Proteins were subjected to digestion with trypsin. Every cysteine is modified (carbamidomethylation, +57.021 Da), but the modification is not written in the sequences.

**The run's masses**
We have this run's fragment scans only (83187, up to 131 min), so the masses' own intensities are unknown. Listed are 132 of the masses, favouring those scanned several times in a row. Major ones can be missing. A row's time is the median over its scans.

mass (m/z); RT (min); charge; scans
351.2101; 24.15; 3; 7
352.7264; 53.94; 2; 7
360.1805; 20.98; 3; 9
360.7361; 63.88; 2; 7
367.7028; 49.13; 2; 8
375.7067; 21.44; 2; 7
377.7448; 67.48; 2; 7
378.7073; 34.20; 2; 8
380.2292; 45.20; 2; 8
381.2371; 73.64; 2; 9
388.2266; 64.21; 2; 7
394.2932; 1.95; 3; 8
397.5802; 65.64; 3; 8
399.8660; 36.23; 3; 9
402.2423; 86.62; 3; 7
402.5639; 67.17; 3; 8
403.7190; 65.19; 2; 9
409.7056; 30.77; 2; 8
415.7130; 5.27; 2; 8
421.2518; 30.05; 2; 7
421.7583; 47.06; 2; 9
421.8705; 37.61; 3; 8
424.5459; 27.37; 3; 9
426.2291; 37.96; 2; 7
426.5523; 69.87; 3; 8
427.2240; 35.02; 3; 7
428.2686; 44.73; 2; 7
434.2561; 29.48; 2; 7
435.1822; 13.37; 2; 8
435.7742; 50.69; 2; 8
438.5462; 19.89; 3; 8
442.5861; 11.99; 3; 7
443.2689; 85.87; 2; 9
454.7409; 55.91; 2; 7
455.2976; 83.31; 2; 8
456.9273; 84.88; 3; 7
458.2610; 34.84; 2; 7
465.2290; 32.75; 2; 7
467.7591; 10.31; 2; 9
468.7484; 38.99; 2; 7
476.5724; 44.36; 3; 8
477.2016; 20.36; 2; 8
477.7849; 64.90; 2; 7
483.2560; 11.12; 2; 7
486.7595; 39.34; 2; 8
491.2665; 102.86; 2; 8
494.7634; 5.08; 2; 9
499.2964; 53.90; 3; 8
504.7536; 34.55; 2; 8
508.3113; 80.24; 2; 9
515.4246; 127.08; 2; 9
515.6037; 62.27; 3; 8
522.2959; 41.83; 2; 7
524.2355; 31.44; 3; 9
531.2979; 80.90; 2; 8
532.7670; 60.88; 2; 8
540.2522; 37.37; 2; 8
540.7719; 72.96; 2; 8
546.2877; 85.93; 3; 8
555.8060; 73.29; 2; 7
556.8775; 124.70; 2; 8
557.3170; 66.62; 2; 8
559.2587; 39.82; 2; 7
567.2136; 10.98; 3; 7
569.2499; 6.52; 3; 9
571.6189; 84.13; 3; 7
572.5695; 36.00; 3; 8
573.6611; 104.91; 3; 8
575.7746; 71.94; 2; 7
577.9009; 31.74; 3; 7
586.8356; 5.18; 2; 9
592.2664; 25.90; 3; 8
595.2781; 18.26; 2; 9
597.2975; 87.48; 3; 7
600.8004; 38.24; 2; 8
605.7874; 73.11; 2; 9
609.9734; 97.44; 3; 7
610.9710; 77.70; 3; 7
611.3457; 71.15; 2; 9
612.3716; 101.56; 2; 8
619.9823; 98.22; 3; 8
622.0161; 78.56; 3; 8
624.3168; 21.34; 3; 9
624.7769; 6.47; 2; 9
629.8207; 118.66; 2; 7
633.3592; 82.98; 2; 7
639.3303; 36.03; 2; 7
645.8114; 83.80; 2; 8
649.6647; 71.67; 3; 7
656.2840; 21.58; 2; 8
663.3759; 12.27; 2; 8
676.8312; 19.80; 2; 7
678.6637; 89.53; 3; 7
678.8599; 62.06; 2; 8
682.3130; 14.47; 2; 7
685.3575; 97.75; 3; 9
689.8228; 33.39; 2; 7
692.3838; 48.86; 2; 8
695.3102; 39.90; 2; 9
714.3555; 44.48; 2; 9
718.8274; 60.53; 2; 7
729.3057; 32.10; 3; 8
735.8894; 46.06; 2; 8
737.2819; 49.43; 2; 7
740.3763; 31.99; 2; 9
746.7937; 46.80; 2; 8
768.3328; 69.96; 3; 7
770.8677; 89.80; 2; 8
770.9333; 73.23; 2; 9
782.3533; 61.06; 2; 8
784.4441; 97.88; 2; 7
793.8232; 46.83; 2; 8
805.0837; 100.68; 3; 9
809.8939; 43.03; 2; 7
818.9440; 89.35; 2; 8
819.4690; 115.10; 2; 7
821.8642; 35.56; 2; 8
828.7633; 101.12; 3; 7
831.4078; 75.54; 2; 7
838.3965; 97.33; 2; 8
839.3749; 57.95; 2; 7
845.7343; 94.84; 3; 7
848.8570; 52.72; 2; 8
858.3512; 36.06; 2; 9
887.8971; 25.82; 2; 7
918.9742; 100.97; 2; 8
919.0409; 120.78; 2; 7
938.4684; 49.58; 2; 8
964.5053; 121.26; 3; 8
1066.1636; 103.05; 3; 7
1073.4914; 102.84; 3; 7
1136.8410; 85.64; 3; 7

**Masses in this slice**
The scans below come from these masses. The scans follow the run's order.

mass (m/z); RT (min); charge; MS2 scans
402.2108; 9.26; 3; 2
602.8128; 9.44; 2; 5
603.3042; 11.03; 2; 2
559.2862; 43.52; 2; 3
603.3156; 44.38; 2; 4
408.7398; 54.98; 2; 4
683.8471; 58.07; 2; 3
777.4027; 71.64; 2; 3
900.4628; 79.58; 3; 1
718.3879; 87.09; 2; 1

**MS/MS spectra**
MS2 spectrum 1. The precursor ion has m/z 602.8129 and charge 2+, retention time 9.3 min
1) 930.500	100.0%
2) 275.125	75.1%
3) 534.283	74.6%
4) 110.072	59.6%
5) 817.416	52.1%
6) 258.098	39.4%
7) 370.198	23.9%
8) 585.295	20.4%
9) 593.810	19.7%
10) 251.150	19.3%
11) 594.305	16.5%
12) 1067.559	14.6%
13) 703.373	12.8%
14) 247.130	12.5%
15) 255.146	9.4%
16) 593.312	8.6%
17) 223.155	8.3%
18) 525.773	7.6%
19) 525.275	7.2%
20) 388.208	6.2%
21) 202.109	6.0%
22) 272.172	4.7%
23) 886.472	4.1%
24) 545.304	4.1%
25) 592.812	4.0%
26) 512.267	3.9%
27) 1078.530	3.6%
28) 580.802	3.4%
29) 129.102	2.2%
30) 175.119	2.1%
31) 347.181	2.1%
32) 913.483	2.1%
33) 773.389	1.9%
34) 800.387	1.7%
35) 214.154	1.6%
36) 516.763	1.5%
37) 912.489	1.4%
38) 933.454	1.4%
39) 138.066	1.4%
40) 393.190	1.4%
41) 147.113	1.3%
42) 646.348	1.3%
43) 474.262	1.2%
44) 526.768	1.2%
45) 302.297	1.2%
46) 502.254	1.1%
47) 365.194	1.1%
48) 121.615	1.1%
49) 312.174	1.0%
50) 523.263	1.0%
Match: HHLNGTATTPR (prob. 99%)
Peak annotations:
175.12  y1
272.17  y2
474.26  y4
545.30  y5
646.35  y6
703.37  y7
817.42  y8
930.50  y9
1067.56  y10
534.28  y10^2
275.13  b2
388.21  b3
502.25  b4
933.45  b9
255.15  y2-NH3
800.39  y8-NH3
912.49  y9-H2O
525.28  y10-H2O^2
525.77  y10-NH3^2
370.20  b3-H2O
247.13  a2
593.81  precursor-H2O^2
594.31  precursor-NH3^2
223.16  internal HL-CO
251.15  internal HL
365.19  internal HLN
110.07  Imm-H

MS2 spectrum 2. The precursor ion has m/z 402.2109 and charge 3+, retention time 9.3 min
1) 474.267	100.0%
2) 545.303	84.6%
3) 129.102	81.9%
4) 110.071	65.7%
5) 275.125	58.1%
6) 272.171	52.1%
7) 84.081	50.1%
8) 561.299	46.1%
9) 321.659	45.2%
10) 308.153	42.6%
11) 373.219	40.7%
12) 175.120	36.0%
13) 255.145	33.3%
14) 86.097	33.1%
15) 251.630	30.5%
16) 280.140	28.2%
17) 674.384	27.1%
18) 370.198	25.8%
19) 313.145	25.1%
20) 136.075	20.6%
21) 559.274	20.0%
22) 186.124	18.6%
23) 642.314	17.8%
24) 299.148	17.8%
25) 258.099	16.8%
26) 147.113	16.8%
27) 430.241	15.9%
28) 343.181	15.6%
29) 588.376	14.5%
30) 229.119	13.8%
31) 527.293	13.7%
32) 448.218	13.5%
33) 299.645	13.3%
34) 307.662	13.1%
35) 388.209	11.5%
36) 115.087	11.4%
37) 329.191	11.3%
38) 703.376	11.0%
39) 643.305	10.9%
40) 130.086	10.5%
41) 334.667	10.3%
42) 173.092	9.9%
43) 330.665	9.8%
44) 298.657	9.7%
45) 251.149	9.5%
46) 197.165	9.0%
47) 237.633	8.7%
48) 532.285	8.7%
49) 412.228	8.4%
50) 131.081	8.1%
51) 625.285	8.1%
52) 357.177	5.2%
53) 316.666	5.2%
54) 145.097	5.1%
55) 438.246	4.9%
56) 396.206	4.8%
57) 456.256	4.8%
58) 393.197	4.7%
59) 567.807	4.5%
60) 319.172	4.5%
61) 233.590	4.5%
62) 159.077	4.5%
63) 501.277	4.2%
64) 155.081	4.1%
The same neutral mass as scan 1, in a different charge state and at about the same time. The peaks in common include that scan's b2, b3, y1, y2, y4, y5 and y7.
Match: HHLNGTATTPR (prob. 99%)
Peak annotations:
175.12  y1
272.17  y2
373.22  y3
474.27  y4
545.30  y5
703.38  y7
275.13  b2
388.21  b3
251.63  b4^2
559.27  b5
280.14  b5^2
330.67  b6^2
255.15  y2-NH3
456.26  y4-H2O
527.29  y5-H2O
343.18  y7-H2O^2
370.20  b3-H2O
642.31  b6-H2O
321.66  b6-H2O^2
357.18  b7-H2O^2
396.21  precursor-H2O^3
131.08  internal GT-CO
145.10  internal TA-CO
155.08  internal TA-H2O
159.08  internal GT
173.09  internal TA
251.15  internal HL
86.10  Imm-L/I
110.07  Imm-H

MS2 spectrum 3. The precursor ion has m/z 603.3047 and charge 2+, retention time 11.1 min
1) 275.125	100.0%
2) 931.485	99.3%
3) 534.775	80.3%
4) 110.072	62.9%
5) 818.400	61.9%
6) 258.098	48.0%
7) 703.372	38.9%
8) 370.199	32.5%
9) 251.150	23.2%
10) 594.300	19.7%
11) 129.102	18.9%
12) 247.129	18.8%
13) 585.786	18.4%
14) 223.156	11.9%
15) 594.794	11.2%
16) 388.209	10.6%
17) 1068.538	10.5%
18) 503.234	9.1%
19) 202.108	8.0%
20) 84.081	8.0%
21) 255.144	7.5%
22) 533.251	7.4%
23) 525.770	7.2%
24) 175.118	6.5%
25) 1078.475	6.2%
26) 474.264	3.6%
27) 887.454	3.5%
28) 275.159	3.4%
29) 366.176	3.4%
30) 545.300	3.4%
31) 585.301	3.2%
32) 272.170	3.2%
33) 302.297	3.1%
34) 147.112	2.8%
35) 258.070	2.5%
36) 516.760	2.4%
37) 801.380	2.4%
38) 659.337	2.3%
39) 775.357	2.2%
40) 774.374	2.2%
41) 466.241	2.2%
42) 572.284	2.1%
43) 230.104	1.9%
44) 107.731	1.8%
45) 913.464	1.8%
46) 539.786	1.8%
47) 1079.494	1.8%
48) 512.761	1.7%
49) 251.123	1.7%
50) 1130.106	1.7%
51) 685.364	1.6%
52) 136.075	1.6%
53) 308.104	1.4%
Relative to scan 1, this peptide measures about 0.98 Da heavier. Recurring here: scan 1's b2, b3, y1, y2, y4, y5 and y7. Shifted by that mass, divided by the ion's charge: that scan's b4 to 503.23, y8 to 818.40, y9 to 931.49, y10 to 1068.54, y10^2 to 534.78.
Match: HHLN[+0.9840]GTATTPR (prob. 99%)
Peak annotations:
175.12  y1
272.17  y2
474.26  y4
545.30  y5
703.37  y7
818.40  y8
931.49  y9
466.24  y9^2
1068.54  y10
534.78  y10^2
275.13  b2
388.21  b3
503.23  b4
255.14  y2-NH3
685.36  y7-H2O
801.38  y8-NH3
913.46  y9-H2O
525.77  y10-H2O^2
370.20  b3-H2O
247.13  a2
594.30  precursor-H2O^2
594.79  precursor-NH3^2
223.16  internal HL-CO
251.15  internal HL
366.18  internal HLN[+0.9840]
110.07  Imm-H

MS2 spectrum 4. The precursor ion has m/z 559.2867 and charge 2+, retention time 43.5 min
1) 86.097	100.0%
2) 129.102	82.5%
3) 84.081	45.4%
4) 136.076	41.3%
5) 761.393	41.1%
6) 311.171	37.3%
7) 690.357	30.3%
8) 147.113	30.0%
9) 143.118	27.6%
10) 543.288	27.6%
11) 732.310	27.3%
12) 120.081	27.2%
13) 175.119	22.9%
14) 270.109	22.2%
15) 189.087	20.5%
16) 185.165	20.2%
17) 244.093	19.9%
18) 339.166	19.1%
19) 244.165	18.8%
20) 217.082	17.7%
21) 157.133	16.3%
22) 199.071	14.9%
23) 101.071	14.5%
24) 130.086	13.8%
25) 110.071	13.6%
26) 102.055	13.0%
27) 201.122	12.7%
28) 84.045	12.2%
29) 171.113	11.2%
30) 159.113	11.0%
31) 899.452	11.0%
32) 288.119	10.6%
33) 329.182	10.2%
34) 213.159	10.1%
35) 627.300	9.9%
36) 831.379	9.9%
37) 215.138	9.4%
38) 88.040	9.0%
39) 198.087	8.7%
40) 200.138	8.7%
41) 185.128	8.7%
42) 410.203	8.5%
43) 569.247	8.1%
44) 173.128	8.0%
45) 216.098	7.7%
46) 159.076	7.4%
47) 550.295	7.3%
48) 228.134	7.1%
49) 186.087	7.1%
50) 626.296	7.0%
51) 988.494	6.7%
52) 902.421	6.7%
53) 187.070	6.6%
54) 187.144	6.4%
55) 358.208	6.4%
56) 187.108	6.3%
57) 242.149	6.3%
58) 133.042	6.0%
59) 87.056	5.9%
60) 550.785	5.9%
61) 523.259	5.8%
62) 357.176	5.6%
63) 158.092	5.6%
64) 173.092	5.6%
Match: EGGIAFGQNPK (prob. 99%)
Peak annotations:
147.11  y1
244.17  y2
358.21  y3
543.29  y5
690.36  y6
761.39  y7
187.07  b2
244.09  b3
357.18  b4
129.10  y1-H2O
130.09  y1-NH3
339.17  b4-H2O
410.20  b5-H2O
102.06  a1
159.08  a2
216.10  a3
329.18  a4
228.13  internal GGI
242.15  internal GIA
84.05  Imm-E-H2O
84.08  Imm-K-NH3
86.10  Imm-L/I
87.06  Imm-N
101.07  Imm-Q
120.08  Imm-F

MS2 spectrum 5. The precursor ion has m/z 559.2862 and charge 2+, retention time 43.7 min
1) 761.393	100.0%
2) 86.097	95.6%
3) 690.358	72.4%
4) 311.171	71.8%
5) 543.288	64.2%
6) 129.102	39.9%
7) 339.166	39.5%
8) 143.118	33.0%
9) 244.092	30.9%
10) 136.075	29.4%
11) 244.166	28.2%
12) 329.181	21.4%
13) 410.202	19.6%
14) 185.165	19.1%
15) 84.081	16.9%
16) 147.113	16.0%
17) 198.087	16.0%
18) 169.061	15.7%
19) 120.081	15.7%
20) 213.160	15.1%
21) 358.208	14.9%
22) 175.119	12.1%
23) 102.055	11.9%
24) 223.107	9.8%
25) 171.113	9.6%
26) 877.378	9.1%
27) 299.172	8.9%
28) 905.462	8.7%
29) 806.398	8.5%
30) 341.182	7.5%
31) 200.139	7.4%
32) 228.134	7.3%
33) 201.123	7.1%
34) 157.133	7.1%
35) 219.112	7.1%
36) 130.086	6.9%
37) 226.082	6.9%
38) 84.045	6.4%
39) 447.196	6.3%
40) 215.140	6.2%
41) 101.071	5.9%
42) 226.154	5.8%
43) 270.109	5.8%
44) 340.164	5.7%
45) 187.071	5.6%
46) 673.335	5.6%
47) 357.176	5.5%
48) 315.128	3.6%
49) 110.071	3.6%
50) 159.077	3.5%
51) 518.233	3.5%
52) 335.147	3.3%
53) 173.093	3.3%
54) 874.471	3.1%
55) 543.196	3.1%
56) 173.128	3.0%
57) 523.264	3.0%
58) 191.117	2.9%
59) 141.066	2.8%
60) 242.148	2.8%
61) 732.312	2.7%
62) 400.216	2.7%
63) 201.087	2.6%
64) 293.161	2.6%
Same precursor as scan 4 and at about the same time. Recurring here: scan 4's b3, b4, y1, y2, y3, y5, y6 and y7.
Match: EGGIAFGQNPK (prob. 99%)
Peak annotations:
147.11  y1
244.17  y2
358.21  y3
543.29  y5
690.36  y6
761.39  y7
874.47  y8
187.07  b2
244.09  b3
357.18  b4
129.10  y1-H2O
130.09  y1-NH3
226.15  y2-H2O
341.18  y3-NH3
673.34  y6-NH3
169.06  b2-H2O
226.08  b3-H2O
339.17  b4-H2O
410.20  b5-H2O
102.06  a1
159.08  a2
329.18  a4
143.12  internal GI-CO
171.11  internal GI
191.12  internal AF-CO
219.11  internal AF
228.13  internal GGI
242.15  internal GIA
299.17  internal GGIA
447.20  internal FGQN
84.05  Imm-E-H2O
84.08  Imm-K-NH3
86.10  Imm-L/I
101.07  Imm-Q
120.08  Imm-F

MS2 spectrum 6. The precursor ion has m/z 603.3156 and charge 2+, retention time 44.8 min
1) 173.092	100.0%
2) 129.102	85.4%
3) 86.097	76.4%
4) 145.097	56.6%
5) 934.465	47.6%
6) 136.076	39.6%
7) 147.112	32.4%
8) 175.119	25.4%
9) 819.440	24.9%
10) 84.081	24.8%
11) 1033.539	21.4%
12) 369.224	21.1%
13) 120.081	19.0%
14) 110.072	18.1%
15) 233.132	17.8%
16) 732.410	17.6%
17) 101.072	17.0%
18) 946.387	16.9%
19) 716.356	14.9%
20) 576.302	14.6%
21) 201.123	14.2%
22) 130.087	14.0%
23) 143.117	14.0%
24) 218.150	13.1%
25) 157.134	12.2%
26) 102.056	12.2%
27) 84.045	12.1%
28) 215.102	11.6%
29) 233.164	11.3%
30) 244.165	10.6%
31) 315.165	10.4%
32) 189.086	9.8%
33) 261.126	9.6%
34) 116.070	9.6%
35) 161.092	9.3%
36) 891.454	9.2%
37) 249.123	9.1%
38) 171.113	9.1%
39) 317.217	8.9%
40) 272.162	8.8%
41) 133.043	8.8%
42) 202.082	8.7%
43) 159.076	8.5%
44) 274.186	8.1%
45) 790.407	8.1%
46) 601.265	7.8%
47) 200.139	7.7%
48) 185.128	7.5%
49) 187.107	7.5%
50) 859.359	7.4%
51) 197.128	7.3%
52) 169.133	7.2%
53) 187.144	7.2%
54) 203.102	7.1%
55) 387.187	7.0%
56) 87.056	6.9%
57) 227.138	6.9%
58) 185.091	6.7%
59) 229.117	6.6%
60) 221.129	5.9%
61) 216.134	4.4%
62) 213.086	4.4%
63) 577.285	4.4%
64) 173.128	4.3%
Match: TAVDSGVCVVAK (prob. 99%)
Peak annotations:
147.11  y1
218.15  y2
317.22  y3
732.41  y7
819.44  y8
934.47  y9
1033.54  y10
173.09  b2
272.16  b3
387.19  b4
129.10  y1-H2O
130.09  y1-NH3
200.14  y2-H2O
201.12  y2-NH3
145.10  a2
244.17  a3
84.08  Imm-K-NH3
133.04  Imm-C(cam)

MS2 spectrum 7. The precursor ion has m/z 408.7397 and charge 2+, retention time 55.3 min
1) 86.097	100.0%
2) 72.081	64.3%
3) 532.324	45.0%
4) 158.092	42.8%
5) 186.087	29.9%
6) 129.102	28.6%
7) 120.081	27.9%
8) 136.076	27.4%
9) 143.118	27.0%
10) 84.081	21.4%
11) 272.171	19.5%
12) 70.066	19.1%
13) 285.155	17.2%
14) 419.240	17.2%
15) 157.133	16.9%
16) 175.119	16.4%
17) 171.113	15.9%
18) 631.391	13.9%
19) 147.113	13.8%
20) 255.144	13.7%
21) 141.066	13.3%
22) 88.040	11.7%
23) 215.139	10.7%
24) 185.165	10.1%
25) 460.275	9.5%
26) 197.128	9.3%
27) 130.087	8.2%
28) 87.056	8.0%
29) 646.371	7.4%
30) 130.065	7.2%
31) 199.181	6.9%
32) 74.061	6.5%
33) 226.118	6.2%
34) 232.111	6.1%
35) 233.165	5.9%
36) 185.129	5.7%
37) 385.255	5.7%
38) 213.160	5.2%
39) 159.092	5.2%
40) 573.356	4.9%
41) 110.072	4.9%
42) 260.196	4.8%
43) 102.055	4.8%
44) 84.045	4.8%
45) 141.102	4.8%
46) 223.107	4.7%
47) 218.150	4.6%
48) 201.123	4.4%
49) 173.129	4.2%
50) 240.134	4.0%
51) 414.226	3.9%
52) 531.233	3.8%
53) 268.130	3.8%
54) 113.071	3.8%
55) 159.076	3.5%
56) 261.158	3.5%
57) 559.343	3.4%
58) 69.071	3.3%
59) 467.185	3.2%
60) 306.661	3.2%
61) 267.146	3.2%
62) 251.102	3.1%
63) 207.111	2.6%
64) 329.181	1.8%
Match: VANFLPR (prob. 70%)
Peak annotations:
175.12  y1
272.17  y2
385.26  y3
532.32  y4
646.37  y5
171.11  b2
285.16  b3
158.09  y1-NH3
255.14  y2-NH3
267.15  b3-H2O
268.13  b3-NH3
143.12  a2
186.09  internal AN
233.17  internal FL-CO
261.16  internal FL
70.07  Imm-P
72.08  Imm-V
86.10  Imm-L/I
87.06  Imm-N
120.08  Imm-F

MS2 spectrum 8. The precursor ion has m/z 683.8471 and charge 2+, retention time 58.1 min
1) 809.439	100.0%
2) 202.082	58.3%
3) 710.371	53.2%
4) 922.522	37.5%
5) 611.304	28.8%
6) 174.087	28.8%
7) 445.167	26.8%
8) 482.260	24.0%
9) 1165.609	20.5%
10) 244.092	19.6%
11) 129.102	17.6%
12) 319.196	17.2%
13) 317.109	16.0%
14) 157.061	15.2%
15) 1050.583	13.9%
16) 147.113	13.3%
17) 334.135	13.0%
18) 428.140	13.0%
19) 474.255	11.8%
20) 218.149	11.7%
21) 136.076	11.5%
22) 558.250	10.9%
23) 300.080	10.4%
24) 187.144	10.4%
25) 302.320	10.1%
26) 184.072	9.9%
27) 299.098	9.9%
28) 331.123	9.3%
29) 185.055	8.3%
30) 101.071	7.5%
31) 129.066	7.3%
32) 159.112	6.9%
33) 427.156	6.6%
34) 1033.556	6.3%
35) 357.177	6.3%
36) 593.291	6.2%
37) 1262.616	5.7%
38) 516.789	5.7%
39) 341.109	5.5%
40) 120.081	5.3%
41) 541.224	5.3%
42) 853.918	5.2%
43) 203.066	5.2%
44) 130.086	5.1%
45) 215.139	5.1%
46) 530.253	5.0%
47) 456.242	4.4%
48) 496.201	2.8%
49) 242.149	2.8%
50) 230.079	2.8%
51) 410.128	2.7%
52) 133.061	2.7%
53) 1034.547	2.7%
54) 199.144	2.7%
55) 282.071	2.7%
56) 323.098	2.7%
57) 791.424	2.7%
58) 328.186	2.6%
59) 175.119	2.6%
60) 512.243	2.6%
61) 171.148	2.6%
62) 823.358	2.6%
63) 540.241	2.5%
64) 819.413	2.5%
Match: NSDQIVVEYTAK (prob. 99%)
Peak annotations:
147.11  y1
218.15  y2
319.20  y3
482.26  y4
611.30  y5
710.37  y6
809.44  y7
922.52  y8
1050.58  y9
1165.61  y10
202.08  b2
317.11  b3
445.17  b4
558.25  b5
129.10  y1-H2O
130.09  y1-NH3
593.29  y5-H2O
791.42  y7-H2O
1033.56  y9-NH3
516.79  y9-H2O^2
184.07  b2-H2O
185.06  b2-NH3
299.10  b3-H2O
300.08  b3-NH3
427.16  b4-H2O
428.14  b4-NH3
540.24  b5-H2O
541.22  b5-NH3
174.09  a2
530.25  a5
171.15  internal VV-CO
199.14  internal VV
203.07  internal SD
242.15  internal QI
244.09  internal DQ
328.19  internal VVE
331.12  internal SDQ
357.18  internal DQI
456.24  internal DQIV
101.07  Imm-Q
136.08  Imm-Y

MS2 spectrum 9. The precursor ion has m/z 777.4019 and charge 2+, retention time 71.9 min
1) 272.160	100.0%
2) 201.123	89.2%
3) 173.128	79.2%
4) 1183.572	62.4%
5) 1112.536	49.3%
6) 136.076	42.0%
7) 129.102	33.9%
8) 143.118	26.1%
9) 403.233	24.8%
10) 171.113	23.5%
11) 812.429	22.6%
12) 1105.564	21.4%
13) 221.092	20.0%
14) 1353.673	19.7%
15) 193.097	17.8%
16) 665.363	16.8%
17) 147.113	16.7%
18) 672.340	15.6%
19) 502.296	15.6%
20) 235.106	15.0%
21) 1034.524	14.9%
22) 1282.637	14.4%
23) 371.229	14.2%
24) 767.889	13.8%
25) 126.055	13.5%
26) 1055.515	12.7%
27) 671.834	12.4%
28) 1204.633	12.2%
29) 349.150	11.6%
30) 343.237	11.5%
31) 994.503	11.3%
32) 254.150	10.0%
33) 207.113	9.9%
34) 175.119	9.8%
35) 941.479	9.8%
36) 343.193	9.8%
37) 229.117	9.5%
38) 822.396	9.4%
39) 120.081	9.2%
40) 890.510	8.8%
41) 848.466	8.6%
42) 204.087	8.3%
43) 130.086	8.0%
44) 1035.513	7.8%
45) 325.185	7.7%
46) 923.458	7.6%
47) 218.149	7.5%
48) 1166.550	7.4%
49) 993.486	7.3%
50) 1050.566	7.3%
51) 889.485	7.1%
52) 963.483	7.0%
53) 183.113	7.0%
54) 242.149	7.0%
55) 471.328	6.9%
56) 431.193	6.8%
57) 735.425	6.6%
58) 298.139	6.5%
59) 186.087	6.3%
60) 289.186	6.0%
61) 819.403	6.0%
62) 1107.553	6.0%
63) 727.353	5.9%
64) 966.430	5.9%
Match: TVAVAGNEFYVNAAK (prob. 99%)
Peak annotations:
147.11  y1
218.15  y2
289.19  y3
403.23  y4
502.30  y5
665.36  y6
812.43  y7
941.48  y8
1055.52  y9
1112.54  y10
1183.57  y11
1282.64  y12
1353.67  y13
201.12  b2
272.16  b3
371.23  b4
129.10  y1-H2O
130.09  y1-NH3
923.46  y8-H2O
1166.55  y11-NH3
183.11  b2-H2O
254.15  b3-H2O
173.13  a2
143.12  internal VA-CO
171.11  internal VA
186.09  internal NA
242.15  internal AVA
120.08  Imm-F
136.08  Imm-Y

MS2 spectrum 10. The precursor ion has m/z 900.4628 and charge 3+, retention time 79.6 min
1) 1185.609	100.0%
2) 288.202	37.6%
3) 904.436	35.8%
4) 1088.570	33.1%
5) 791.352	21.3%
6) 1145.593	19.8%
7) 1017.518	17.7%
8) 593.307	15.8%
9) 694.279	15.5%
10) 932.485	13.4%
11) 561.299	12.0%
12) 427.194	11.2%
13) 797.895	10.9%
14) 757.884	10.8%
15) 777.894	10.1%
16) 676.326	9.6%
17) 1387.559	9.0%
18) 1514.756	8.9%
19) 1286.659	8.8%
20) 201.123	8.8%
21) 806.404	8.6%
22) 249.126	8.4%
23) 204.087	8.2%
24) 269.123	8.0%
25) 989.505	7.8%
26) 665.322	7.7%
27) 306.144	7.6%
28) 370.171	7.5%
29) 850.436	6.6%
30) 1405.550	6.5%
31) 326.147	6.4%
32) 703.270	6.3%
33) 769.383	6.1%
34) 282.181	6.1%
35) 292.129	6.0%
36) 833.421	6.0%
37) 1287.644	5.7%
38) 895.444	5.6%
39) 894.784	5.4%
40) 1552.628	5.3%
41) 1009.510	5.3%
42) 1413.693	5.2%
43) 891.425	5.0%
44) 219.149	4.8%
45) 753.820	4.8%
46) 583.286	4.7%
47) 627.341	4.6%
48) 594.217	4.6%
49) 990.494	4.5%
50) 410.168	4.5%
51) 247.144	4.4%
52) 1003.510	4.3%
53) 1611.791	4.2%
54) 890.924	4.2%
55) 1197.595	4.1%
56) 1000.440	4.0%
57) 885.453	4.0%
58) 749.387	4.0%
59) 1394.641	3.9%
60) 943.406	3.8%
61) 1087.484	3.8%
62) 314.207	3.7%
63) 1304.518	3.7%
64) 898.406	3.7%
Match: AAYSSGKPAVGVGPGNTPAIIDDSADIR (prob. 99%)
Peak annotations:
288.20  y2
561.30  y5
676.33  y6
791.35  y7
904.44  y8
1017.52  y9
1185.61  y11
593.31  y11^2
1286.66  y12
777.89  y15^2
306.14  b3
665.32  b7
833.42  b9
932.49  b10
989.51  b11
1088.57  b12
1145.59  b13
1413.69  b16
1514.76  b17
757.88  b17^2
1611.79  b18
806.40  b18^2
769.38  y15-NH3^2
1009.51  y21-NH3^2
797.90  b18-NH3^2
1003.51  b22-H2O^2
894.78  precursor-NH3^3
269.12  internal PGN
282.18  internal PAI
326.15  internal GPGN
370.17  internal PGNT

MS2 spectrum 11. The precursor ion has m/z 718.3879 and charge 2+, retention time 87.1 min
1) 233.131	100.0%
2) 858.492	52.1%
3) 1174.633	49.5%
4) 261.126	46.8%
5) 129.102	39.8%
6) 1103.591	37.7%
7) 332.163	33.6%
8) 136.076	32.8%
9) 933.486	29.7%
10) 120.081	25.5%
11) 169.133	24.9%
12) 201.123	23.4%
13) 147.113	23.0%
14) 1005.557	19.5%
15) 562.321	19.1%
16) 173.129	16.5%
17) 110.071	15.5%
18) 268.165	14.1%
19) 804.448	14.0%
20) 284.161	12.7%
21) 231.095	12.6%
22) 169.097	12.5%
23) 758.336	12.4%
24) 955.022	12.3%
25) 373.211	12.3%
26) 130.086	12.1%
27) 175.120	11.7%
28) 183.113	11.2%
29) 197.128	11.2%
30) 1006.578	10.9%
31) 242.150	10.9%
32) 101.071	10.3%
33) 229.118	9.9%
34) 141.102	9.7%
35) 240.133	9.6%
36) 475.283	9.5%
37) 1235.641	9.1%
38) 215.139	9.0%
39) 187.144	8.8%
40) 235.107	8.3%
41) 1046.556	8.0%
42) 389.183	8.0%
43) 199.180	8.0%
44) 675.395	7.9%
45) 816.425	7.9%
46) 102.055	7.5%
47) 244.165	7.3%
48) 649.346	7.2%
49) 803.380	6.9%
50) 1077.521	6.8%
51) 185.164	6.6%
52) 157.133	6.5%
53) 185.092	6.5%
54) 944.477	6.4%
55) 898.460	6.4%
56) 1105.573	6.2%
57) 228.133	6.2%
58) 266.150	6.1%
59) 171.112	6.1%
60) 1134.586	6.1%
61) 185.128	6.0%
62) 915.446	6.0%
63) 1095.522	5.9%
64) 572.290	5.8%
Match: VTTEFPTTGLLEK (prob. 90%)
Peak annotations:
147.11  y1
858.49  y8
1005.56  y9
1134.59  y10
1235.64  y11
201.12  b2
129.10  y1-H2O
130.09  y1-NH3
183.11  b2-H2O
284.16  b3-H2O
173.13  a2
102.06  Imm-E
120.08  Imm-F
Another precursor seems to contribute: M[+15.9949]IAGLEEISGGTLK (2+), giving b2 261.13, b3 332.16, b4 389.18, y5 475.28, y6 562.32, y8 804.45, y9 933.49, y11 1103.59, y12 1174.63

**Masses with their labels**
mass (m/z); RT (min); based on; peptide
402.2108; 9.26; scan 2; HHLNGTATTPR
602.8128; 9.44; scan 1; HHLNGTATTPR
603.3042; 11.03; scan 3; HHLN[+0.9840]GTATTPR
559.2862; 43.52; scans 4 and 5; EGGIAFGQNPK
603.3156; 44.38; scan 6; TAVDSGVCVVAK
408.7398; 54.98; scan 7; VANFLPR (uncertain)
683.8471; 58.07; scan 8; NSDQIVVEYTAK
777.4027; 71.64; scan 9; TVAVAGNEFYVNAAK
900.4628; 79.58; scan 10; AAYSSGKPAVGVGPGNTPAIIDDSADIR
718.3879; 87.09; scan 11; VTTEFPTTGLLEK